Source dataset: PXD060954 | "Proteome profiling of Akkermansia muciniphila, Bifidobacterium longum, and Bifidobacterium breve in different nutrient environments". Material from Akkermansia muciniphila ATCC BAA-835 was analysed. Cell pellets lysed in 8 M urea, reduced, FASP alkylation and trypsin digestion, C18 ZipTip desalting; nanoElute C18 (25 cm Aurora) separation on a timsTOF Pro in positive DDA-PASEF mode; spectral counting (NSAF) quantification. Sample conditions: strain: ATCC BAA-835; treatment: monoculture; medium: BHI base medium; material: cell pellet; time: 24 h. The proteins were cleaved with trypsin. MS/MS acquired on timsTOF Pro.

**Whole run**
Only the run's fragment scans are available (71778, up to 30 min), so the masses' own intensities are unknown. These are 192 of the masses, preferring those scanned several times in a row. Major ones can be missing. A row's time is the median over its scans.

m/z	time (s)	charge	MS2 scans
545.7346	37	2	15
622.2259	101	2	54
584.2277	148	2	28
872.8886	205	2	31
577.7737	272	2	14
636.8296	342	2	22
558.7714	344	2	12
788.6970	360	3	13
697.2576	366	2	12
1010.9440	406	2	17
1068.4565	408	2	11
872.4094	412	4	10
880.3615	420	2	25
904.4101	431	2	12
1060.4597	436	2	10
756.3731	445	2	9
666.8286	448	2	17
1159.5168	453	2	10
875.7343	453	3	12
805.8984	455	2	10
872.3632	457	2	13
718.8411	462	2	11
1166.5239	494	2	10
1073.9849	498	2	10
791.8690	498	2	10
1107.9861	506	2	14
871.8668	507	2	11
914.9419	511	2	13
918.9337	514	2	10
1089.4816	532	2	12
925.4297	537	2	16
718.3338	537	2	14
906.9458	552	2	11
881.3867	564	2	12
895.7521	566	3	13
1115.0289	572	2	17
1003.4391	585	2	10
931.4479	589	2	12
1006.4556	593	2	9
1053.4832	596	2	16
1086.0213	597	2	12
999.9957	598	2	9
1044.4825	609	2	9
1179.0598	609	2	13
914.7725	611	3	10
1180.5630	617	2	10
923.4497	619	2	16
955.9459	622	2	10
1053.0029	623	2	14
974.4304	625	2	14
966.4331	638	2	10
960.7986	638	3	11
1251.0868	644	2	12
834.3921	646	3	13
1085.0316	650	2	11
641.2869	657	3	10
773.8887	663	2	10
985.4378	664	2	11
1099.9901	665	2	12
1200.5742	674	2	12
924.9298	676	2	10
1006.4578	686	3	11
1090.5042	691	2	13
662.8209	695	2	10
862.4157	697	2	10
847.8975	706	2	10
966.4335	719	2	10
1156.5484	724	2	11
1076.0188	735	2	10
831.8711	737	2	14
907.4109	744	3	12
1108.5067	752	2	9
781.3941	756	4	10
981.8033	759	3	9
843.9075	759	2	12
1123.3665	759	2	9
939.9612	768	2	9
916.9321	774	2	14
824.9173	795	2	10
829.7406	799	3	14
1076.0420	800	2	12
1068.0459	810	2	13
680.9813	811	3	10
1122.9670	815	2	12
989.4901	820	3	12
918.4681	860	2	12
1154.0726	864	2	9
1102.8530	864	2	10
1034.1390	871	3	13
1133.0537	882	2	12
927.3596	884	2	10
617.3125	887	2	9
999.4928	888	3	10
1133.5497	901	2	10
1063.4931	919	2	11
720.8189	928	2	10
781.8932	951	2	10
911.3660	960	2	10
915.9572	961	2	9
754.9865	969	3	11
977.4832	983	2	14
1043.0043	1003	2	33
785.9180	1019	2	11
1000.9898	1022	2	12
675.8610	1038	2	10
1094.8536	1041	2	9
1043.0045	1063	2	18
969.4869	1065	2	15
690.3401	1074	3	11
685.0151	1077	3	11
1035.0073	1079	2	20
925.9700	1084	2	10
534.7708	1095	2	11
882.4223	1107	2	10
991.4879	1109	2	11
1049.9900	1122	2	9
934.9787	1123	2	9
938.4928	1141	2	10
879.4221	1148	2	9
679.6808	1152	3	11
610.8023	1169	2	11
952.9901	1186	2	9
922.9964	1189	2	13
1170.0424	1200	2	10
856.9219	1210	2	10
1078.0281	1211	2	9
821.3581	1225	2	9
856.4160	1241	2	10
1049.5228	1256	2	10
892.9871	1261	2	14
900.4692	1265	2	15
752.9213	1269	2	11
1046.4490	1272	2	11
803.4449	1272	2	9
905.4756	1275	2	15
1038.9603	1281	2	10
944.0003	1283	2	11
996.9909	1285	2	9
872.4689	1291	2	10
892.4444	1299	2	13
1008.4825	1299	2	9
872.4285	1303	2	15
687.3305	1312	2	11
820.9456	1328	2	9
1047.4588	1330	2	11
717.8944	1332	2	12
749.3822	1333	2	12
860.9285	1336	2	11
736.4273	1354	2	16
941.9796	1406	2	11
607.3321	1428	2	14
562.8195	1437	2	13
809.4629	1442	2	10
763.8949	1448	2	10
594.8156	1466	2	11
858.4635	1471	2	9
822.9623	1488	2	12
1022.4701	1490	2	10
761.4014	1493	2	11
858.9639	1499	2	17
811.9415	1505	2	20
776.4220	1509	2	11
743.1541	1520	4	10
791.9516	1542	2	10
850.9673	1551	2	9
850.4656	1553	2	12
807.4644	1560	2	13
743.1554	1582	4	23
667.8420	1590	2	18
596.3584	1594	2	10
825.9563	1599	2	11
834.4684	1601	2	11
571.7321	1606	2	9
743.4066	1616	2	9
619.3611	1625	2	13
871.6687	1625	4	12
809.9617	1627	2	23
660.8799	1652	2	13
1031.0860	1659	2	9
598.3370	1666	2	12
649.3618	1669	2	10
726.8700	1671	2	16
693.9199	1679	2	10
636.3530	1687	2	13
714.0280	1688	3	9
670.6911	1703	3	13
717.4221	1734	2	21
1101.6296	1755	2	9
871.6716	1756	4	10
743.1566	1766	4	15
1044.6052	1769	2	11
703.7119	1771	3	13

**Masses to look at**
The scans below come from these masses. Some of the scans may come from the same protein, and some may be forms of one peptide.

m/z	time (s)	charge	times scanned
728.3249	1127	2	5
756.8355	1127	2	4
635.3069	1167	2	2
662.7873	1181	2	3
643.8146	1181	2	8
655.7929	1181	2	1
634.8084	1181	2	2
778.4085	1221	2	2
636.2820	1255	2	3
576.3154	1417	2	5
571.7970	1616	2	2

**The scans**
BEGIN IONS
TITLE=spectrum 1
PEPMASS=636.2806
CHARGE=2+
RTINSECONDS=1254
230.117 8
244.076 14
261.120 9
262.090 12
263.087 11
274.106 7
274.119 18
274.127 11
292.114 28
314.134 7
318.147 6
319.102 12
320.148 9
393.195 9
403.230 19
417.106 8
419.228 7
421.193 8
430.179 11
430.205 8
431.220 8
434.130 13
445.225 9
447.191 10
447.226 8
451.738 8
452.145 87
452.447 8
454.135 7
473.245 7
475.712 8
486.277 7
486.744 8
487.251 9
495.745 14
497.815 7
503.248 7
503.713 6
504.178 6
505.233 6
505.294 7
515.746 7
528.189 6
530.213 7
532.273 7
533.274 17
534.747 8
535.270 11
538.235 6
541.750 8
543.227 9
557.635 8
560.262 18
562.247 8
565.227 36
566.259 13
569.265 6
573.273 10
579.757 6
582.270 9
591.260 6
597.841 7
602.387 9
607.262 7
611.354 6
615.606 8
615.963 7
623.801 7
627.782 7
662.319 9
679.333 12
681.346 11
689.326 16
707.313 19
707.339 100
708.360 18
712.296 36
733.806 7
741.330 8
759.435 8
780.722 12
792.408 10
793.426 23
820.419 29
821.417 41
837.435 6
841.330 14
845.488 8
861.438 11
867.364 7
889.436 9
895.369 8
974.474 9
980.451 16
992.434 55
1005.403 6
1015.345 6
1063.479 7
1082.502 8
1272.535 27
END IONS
Fragment ions:
mz,ion
292.114,y3 +TGD
452.145,y4 +C[Carbamidomethyl]
565.227,y5 +I
712.296,y6 +F
841.330,y7 +E
560.262,b5
707.339,b6 +F
820.419,b7 +I
980.451,b8 +C[Carbamidomethyl]
274.106,y3-18
434.130,y4-18
689.326,b6-18
1063.479,b9-18
532.273,a5
Rank 1: LGPYEFIC[Carbamidomethyl]TGD
Assignment confidence: very strong, 99%
Other candidates: none found
Protein: Glutamate decarboxylase (Amuc_0372, B2UN99)

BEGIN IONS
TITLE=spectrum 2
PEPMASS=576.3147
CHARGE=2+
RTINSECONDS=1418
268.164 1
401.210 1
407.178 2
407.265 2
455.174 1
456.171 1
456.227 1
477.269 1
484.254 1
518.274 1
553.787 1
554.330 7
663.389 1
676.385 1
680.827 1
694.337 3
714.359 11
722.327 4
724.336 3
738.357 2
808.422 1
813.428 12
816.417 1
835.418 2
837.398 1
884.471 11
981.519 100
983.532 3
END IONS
Fragment ions:
mz,ion
407.265,y3 +FIK
554.330,y4 +F
714.359,y5 +C[Carbamidomethyl]
813.428,y6 +V
884.471,y7 +A
981.519,y8 +P
268.164,b3 +GIP
455.174,internal C[Carbamidomethyl]FF
722.327,internal PAVC[Carbamidomethyl]FF
Rank 1: GIPAVC[Carbamidomethyl]FFIK
Assignment confidence: very strong, 99%
Other candidates: none found
Protein: Glutamate decarboxylase (Amuc_0372, B2UN99)

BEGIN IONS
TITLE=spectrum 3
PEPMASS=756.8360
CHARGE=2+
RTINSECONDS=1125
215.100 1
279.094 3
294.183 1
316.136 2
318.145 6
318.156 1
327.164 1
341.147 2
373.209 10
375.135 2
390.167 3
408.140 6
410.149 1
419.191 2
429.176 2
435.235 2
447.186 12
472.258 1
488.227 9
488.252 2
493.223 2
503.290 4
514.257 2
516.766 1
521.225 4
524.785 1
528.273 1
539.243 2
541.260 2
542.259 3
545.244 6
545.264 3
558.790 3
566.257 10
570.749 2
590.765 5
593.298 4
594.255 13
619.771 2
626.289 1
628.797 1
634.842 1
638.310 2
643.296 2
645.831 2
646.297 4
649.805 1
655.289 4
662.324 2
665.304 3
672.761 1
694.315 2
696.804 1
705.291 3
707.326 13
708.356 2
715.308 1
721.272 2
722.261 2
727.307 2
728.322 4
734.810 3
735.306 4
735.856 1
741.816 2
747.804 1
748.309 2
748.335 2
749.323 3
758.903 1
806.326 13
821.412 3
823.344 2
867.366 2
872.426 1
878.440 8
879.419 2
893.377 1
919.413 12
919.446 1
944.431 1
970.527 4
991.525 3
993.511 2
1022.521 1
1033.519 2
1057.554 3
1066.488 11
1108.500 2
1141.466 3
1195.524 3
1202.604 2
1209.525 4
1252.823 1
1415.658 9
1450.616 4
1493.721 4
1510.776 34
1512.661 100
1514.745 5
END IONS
Fragment ions:
mz,ion
373.209,y3 +PEK
488.227,y4 +D
545.264,y5 +G
646.297,y6 +T
806.326,y7 +C[Carbamidomethyl]
919.413,y8 +I
1066.488,y9 +F
1195.524,y10 +E
728.322,y12^2 +PY
318.145,b3 +GPY
447.186,b4 +E
594.255,b5 +F
707.326,b6 +I
867.366,b7 +C[Carbamidomethyl]
429.176,b4-18
419.191,a4
566.257,a5
748.335,prec-17^2
1512.661,prec
390.167,internal PYE
Rank 1: GPYEFIC[Carbamidomethyl]TGDPEK
Assignment confidence: very strong, 99%
Other candidates: none found
Protein: Glutamate decarboxylase (Amuc_0372, B2UN99)

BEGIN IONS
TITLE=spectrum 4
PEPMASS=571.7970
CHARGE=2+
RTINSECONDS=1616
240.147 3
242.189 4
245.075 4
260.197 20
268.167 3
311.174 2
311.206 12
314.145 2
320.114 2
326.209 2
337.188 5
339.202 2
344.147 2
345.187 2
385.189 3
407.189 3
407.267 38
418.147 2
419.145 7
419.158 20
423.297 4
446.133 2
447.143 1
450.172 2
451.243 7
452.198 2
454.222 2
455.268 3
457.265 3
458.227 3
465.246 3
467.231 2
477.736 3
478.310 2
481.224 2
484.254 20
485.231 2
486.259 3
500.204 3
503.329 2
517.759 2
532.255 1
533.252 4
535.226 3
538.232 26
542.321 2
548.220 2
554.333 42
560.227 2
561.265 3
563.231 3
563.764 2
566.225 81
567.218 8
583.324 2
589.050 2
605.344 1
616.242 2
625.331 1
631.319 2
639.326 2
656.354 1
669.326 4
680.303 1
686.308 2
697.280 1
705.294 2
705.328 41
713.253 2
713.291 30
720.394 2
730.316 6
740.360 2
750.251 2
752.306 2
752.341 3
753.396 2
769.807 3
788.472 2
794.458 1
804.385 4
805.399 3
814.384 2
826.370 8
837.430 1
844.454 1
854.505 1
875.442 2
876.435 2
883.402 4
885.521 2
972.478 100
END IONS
Against scan 2, this peptide measures about 9.04 Da lighter. Shared peaks include scan 2's b3, y3 and y4. Moved by the same mass: that scan's y5 to 705.328, y6 to 804.385, y7 to 875.442, y8 to 972.478.
Fragment ions:
mz,ion
260.197,y2 +IK
407.267,y3 +F
554.333,y4 +F
705.328,y5 +C[Trioxidation]
804.385,y6 +V
875.442,y7 +A
972.478,y8 +P
268.167,b3 +GIP
339.202,b4 +A
883.402,b8
242.189,y2-18
311.206,a4
419.158,internal PAVC[Trioxidation]
566.225,internal PAVC[Trioxidation]F
713.291,internal PAVC[Trioxidation]FF
Rank 1: GIPAVC[Trioxidation]FFIK
Assignment confidence: strong, 90%
Other candidates: none found
Protein: Glutamate decarboxylase (Amuc_0372, B2UN99)

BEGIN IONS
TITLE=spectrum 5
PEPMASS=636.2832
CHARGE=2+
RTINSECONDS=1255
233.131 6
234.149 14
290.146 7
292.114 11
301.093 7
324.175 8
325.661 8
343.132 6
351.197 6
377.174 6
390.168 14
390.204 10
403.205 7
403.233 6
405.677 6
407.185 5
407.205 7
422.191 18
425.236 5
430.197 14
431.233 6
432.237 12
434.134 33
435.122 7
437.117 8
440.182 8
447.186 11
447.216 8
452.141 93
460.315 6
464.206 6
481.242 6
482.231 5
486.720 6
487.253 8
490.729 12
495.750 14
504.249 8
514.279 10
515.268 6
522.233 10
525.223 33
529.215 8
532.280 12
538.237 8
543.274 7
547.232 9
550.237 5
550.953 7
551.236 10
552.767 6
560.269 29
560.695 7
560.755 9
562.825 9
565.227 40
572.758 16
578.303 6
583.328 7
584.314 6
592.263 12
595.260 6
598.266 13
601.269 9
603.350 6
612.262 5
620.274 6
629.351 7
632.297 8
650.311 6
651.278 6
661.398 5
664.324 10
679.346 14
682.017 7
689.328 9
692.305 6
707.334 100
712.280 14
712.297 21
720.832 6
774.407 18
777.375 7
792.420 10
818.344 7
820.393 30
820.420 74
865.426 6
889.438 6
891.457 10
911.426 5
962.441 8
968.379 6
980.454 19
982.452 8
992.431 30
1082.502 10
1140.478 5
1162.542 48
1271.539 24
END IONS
The same precursor as scan 1 and at about the same time. Shared peaks include scan 1's b5, b6, b7, b8, y3, y4, y5 and y6.
Fragment ions:
mz,ion
292.114,y3 +TGD
452.141,y4 +C[Carbamidomethyl]
565.227,y5 +I
712.297,y6 +F
431.233,b4
560.269,b5 +E
707.334,b6 +F
820.420,b7 +I
980.454,b8 +C[Carbamidomethyl]
434.134,y4-18
1140.478,y10-18
689.328,b6-18
962.441,b8-18
403.233,a4
679.346,a6
390.168,internal PYE
390.204,internal EFI
440.182,internal YEF
447.186,internal GPYE
522.233,internal FIC[Carbamidomethyl]T
Rank 1: LGPYEFIC[Carbamidomethyl]TGD
Assignment confidence: very strong, 99%
Other candidates: none found
Protein: Glutamate decarboxylase (Amuc_0372, B2UN99)

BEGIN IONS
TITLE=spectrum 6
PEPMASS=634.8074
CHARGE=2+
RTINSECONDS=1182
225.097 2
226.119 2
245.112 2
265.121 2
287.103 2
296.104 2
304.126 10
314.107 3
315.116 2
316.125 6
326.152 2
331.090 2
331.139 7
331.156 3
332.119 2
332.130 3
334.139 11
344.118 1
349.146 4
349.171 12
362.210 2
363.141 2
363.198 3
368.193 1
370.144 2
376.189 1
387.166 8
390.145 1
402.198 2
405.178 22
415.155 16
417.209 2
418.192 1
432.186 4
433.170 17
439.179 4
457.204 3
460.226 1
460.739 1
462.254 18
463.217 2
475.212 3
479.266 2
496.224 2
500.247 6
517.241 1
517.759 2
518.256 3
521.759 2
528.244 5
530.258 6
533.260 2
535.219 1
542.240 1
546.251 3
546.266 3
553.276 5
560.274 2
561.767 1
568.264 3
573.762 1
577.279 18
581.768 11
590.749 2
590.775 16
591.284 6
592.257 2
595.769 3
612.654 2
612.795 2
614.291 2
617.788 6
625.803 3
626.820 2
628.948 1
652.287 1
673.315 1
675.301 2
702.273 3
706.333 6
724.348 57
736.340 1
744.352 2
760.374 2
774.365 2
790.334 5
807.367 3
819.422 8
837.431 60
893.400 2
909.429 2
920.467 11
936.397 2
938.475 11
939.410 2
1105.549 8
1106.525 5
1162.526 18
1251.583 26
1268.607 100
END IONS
Fragment ions:
mz,ion
349.171,y3 +SDK
462.254,y4 +L
577.279,y5 +D
724.348,y6 +F
837.431,y7 +L
460.739,y8^2 +T[Dehydrated]
349.146,b3 +ANY
432.186,b4 +T[Dehydrated]
807.367,b7 +LFD
245.112,y2-17
331.156,y3-18
706.333,y6-18
819.422,y7-18
533.260,y9-18^2
590.775,y10-17^2
331.139,b3-18
332.119,b3-17
415.155,b4-17
528.244,b5-17
790.334,b7-17
625.803,prec-18^2
1268.607,prec
463.217,internal FDLS
Rank 1: ANYT[Dehydrated]LFDLSDK
Assignment confidence: moderate, 80%
Other candidates: other [very weak, 20%]
Protein: Glutamate decarboxylase (Amuc_0372, B2UN99), if the peptide is right

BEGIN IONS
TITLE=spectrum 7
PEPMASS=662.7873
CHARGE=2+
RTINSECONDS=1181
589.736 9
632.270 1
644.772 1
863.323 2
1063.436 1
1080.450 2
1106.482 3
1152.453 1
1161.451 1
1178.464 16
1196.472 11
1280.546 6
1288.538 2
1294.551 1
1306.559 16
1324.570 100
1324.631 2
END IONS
Fragment ions: nothing assigned
Rank 1: no peptide assigned

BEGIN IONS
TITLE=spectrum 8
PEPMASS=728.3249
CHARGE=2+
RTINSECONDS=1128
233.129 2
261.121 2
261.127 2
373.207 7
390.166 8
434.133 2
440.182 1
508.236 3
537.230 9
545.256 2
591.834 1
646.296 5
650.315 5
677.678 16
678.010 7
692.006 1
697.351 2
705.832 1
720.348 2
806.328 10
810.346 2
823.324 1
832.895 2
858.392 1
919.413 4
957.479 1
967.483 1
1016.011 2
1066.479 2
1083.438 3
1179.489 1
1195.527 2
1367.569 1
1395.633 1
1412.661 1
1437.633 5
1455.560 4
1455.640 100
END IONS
Relative to scan 3, the neutral mass is about 57.02 Da lighter. The peaks in common include scan 3's y3, y5, y6, y7, y8, y9 and y10. Moved by the same mass: that scan's b3 to 261.121 (b2 here), b4 to 390.166 (b3 here), b5 to 537.230 (b4 here), b6 to 650.315 (b5 here), b7 to 810.346 (b6 here).
Fragment ions:
mz,ion
373.207,y3 +PEK
545.256,y5 +GD
646.296,y6 +T
806.328,y7 +C[Carbamidomethyl]
919.413,y8 +I
1066.479,y9 +F
1195.527,y10 +E
261.121,b2 +PY
390.166,b3 +E
537.230,b4 +F
650.315,b5 +I
810.346,b6 +C[Carbamidomethyl]
1083.438,b9 +TGD
233.129,a2
1455.640,prec
434.133,internal C[Carbamidomethyl]TGD
440.182,internal YEF
Rank 1: PYEFIC[Carbamidomethyl]TGDPEK
Assignment confidence: very strong, 99%
Other candidates: none found
Protein: Glutamate decarboxylase (Amuc_0372, B2UN99)

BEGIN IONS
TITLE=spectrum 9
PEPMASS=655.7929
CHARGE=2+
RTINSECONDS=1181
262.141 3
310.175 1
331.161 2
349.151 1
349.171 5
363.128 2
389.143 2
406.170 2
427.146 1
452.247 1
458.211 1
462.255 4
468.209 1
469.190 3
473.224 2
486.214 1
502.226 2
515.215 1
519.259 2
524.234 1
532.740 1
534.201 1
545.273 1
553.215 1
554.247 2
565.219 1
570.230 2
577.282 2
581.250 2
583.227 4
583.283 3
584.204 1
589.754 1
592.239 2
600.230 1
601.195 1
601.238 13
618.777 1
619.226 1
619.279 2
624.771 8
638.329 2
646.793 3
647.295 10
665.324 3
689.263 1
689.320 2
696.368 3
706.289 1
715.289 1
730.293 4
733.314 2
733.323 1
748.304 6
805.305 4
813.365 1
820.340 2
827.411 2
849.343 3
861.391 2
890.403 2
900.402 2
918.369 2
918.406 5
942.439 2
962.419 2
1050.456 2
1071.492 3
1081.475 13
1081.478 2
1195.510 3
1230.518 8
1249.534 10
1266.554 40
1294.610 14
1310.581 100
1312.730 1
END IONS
Fragment ions:
mz,ion
262.141,y2 +DK
349.171,y3 +S
462.255,y4 +L
601.238,y5 +D[Cation:Al]
748.304,y6 +F
861.391,y7 +L
349.151,b3 +ANY
849.343,b7
962.419,b8 +L
331.161,y3-18
583.227,y5-18
584.204,y5-17
730.293,y6-18
554.247,y9-18^2
545.273,b5-18
646.793,prec-18^2
1310.581,prec
Rank 1: ANYTLFDLSDK plus an aluminium ion in place of three protons (+23.958 Da), site not determined
Assignment confidence: strong, 90%
Other candidates: none found
Protein: Glutamate decarboxylase (Amuc_0372, B2UN99)

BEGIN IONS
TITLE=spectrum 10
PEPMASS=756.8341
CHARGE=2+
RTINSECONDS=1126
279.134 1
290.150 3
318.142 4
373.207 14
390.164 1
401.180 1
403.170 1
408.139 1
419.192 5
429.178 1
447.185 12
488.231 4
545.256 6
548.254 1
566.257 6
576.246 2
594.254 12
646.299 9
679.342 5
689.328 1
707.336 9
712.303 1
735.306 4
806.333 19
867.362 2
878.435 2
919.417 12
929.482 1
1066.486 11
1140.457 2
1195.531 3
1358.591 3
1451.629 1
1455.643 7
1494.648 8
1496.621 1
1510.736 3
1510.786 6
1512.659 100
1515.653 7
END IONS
The same precursor as scan 3 and at about the same time. Recurring here: scan 3's y3, y4, y5, y6, y7, y8, y9 and y10.
Fragment ions:
mz,ion
373.207,y3 +PEK
488.231,y4 +D
545.256,y5 +G
646.299,y6 +T
806.333,y7 +C[Carbamidomethyl]
919.417,y8 +I
1066.486,y9 +F
1195.531,y10 +E
1358.591,y11 +Y
1455.643,y12 +P
318.142,b3 +GPY
447.185,b4 +E
594.254,b5 +F
707.336,b6 +I
867.362,b7 +C[Carbamidomethyl]
1140.457,b10 +TGD
429.178,b4-18
576.246,b5-18
689.328,b6-18
290.150,a3
419.192,a4
566.257,a5
679.342,a6
1512.659,prec
390.164,internal PYE
Rank 1: GPYEFIC[Carbamidomethyl]TGDPEK
Assignment confidence: very strong, 99%
Other candidates: none found
Protein: Glutamate decarboxylase (Amuc_0372, B2UN99)

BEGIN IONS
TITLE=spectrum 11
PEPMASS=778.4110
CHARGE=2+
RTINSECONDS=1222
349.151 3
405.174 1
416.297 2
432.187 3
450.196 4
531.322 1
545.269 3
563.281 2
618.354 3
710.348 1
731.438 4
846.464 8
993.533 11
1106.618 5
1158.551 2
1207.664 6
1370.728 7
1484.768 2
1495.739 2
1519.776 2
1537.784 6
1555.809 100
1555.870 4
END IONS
Compared with scan 9, the neutral mass is about 245.24 Da heavier. The peaks in common include that scan's b3. Moved by the same mass: scan 9's y5 to 846.464 (y7 here), y6 to 993.533 (y8 here), y7 to 1106.618 (y9 here).
Fragment ions:
mz,ion
416.297,y3 +KLR
531.322,y4 +D
618.354,y5 +S
731.438,y6 +L
846.464,y7 +D
993.533,y8 +F
1106.618,y9 +L
1207.664,y10 +T
1370.728,y11 +Y
1484.768,y12 +N
349.151,b3 +ANY
450.196,b4 +T
563.281,b5 +L
710.348,b6 +F
432.187,b4-18
545.269,b5-18
1555.809,prec
Rank 1: ANYTLFDLSDKLR
Assignment confidence: very strong, 99%
Other candidates: none found
Protein: Glutamate decarboxylase (Amuc_0372, B2UN99)

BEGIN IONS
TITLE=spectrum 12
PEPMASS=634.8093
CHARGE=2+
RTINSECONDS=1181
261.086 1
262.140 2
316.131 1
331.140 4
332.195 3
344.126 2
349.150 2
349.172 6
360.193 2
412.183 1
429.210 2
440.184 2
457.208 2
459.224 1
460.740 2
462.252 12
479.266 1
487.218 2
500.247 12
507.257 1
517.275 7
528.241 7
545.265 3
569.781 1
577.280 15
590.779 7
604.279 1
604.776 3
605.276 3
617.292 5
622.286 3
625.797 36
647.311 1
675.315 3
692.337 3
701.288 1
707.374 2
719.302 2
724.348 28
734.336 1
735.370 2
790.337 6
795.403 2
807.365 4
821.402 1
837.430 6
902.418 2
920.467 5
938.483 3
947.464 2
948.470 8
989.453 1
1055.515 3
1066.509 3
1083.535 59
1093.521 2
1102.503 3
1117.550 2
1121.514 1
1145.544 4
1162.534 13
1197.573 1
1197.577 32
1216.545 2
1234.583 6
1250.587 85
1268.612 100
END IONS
Compared with scan 9, the neutral mass is about 41.97 Da lighter. Recurring here: that scan's b3, y2, y3 and y4. Shifted by that mass: scan 9's b7 to 807.365.
Fragment ions:
mz,ion
262.140,y2 +DK
349.172,y3 +S
462.252,y4 +L
577.280,y5 +D
724.348,y6 +F
837.430,y7 +L
460.740,y8^2 +T[Dehydrated]
1083.535,y9 +Y
1197.577,y10 +N
349.150,b3 +ANY
545.265,b5 +T[Dehydrated]L
692.337,b6 +F
807.365,b7 +D
1066.509,y9-17
590.779,y10-17^2
331.140,b3-18
528.241,b5-17
675.315,b6-17
790.337,b7-17
517.275,a5
625.797,prec-18^2
1268.612,prec
360.193,internal YT[Dehydrated]L
459.224,internal T[Dehydrated]LFD
507.257,internal YT[Dehydrated]LF
Rank 1: ANYT[Dehydrated]LFDLSDK
Assignment confidence: strong, 90%
Other candidates: none found
Protein: Glutamate decarboxylase (Amuc_0372, B2UN99)

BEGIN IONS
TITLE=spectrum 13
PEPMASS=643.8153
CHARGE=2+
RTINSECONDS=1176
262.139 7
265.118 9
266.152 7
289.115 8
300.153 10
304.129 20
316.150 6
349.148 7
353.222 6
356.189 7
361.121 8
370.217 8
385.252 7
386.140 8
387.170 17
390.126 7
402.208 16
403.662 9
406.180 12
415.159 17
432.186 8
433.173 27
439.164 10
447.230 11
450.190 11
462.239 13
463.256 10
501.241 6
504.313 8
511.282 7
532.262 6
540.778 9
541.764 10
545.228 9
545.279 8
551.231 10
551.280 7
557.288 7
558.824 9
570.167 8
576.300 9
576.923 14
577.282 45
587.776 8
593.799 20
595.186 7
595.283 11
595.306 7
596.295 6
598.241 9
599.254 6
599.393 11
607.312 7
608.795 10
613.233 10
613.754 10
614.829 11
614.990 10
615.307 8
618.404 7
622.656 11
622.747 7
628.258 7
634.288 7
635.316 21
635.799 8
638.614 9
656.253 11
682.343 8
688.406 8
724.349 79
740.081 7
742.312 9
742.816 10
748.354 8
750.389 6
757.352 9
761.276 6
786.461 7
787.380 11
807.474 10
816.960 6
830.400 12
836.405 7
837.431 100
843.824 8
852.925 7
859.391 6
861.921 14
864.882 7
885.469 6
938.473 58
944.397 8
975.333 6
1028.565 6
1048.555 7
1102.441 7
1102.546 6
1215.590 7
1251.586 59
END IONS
Against scan 12, the neutral mass is about 18.01 Da heavier. Shared peaks include scan 12's b3, y2, y5, y6 and y7. Moved by the same mass: that scan's y10 to 1215.590.
Fragment ions:
mz,ion
262.139,y2 +DK
577.282,y5 +DLS
724.349,y6 +F
837.431,y7 +L
551.280,y9^2 +YT
1215.590,y10 +N
349.148,b3 +ANY
450.190,b4 +T
938.473,b8
432.186,b4-18
433.173,b4-17
545.279,b5-18
316.150,internal DLS
Rank 1: ANYTLFDLSDK
Assignment confidence: very strong, 99%
Other candidates: none found
Protein: Glutamate decarboxylase (Amuc_0372, B2UN99)

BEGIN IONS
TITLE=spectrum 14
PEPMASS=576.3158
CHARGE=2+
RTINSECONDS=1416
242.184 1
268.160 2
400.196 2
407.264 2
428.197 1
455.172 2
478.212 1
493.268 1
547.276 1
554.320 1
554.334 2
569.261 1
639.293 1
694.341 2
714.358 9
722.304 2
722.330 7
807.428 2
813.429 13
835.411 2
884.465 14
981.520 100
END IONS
The same precursor as scan 2 and at about the same time. The peaks in common include scan 2's y3, y4, y5, y6, y7 and y8.
Fragment ions:
mz,ion
407.264,y3 +FIK
554.334,y4 +F
714.358,y5 +C[Carbamidomethyl]
813.429,y6 +V
884.465,y7 +A
981.520,y8 +P
242.184,y2-18
428.197,internal PAVC[Carbamidomethyl]
455.172,internal C[Carbamidomethyl]FF
478.212,internal AVC[Carbamidomethyl]F
722.330,internal PAVC[Carbamidomethyl]FF
Rank 1: GIPAVC[Carbamidomethyl]FFIK
Assignment confidence: very strong, 99%
Other candidates: none found
Protein: Glutamate decarboxylase (Amuc_0372, B2UN99)

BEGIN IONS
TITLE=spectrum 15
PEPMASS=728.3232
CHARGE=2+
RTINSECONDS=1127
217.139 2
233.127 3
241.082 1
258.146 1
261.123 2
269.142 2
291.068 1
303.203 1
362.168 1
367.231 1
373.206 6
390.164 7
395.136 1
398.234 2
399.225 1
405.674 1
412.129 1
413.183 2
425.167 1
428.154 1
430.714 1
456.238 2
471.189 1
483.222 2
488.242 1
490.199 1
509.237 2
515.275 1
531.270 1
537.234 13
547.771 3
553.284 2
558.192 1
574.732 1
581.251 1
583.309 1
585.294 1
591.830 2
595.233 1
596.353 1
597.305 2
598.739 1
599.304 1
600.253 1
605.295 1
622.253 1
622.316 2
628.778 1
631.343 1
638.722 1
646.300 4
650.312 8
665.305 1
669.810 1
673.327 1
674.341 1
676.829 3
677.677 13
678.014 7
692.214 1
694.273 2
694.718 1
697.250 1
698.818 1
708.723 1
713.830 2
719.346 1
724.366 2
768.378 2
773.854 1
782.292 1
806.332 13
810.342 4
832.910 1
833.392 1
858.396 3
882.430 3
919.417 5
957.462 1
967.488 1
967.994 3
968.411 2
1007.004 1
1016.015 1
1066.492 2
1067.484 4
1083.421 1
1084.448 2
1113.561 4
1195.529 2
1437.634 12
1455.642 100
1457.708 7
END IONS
The same precursor as scan 8 and at about the same time. Shared peaks include scan 8's b5, b6, y3, y6, y7, y8, y9 and y10.
Fragment ions:
mz,ion
373.206,y3 +PEK
488.242,y4 +D
646.300,y6 +TG
806.332,y7 +C[Carbamidomethyl]
919.417,y8 +I
1066.492,y9 +F
1195.529,y10 +E
261.123,b2 +PY
390.164,b3 +E
537.234,b4 +F
650.312,b5 +I
810.342,b6 +C[Carbamidomethyl]
968.411,b8 +TG
258.146,y2-18
233.127,a2
362.168,a3
509.237,a4
1455.642,prec
Rank 1: PYEFIC[Carbamidomethyl]TGDPEK
Assignment confidence: very strong, 99%
Other candidates: none found
Protein: Glutamate decarboxylase (Amuc_0372, B2UN99)

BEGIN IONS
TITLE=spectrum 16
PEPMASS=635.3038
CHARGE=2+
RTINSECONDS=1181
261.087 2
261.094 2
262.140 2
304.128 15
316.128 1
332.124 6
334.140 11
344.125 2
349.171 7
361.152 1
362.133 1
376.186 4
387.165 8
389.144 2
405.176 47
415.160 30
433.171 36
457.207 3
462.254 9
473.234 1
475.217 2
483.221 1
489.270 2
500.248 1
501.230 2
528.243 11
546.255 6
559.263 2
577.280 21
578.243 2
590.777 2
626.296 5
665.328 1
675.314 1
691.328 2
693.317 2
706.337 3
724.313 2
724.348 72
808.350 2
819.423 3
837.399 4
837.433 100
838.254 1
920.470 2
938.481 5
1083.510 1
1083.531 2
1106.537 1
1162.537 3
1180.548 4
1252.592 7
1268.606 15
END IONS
Compared with scan 13, this peptide measures about 17.02 Da lighter. Shared peaks include scan 13's y2, y5, y6 and y7. Shifted by that mass: scan 13's b3 to 332.124, b4 to 433.171.
Fragment ions:
mz,ion
262.140,y2 +DK
349.171,y3 +S
462.254,y4 +L
577.280,y5 +D
724.348,y6 +F
837.433,y7 +L
938.481,y8 +T
332.124,b3 +AN[Ammonia-loss]Y
433.171,b4 +T
546.255,b5 +L
693.317,b6 +F
808.350,b7 +D
706.337,y6-18
819.423,y7-18
920.470,y8-18
1083.531,y9-18
1180.548,y10-18
590.777,y10-18^2
415.160,b4-18
528.243,b5-18
675.314,b6-18
304.128,a3
405.176,a4
665.328,a6
626.296,prec-18^2
261.087,internal N[Ammonia-loss]Y
344.125,internal N[Ammonia-loss]YT-18
362.133,internal N[Ammonia-loss]YT
376.186,internal LFD
475.217,internal N[Ammonia-loss]YTL
489.270,internal LFDL
Rank 1: AN[Ammonia-loss]YTLFDLSDK
Assignment confidence: moderate, 75%
Other candidates: other [very weak, 25%]
Protein: Glutamate decarboxylase (Amuc_0372, B2UN99), if the peptide is right

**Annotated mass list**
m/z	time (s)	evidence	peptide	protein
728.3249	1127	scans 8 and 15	PYEFIC[Carbamidomethyl]TGDPEK	Glutamate decarboxylase (B2UN99)
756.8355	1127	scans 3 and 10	GPYEFIC[Carbamidomethyl]TGDPEK	Glutamate decarboxylase (B2UN99)
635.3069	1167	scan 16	AN[Ammonia-loss]YTLFDLSDK (uncertain)	Glutamate decarboxylase (B2UN99), if the peptide is right
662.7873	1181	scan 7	unknown	-
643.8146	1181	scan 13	ANYTLFDLSDK	Glutamate decarboxylase (B2UN99)
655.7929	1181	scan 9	ANYTLFDLSDK and an aluminium ion in place of three protons (+23.958 Da), position not fixed by the fragments	Glutamate decarboxylase (B2UN99)
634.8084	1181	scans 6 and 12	ANYT[Dehydrated]LFDLSDK	Glutamate decarboxylase (B2UN99)
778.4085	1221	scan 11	ANYTLFDLSDKLR	Glutamate decarboxylase (B2UN99)
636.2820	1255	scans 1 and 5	LGPYEFIC[Carbamidomethyl]TGD	Glutamate decarboxylase (B2UN99)
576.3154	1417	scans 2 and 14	GIPAVC[Carbamidomethyl]FFIK	Glutamate decarboxylase (B2UN99)
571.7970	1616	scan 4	GIPAVC[Trioxidation]FFIK	Glutamate decarboxylase (B2UN99)

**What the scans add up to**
- Scans 1, 2, 3, 4, 5, 8, 9, 10, 11, 12, 13, 14 and 15: 6 peptides of Glutamate decarboxylase (Amuc_0372, B2UN99). These scans cover residues 358-381 and 386-398 of its 466 residues. Scans 6 and 16 may belong here too.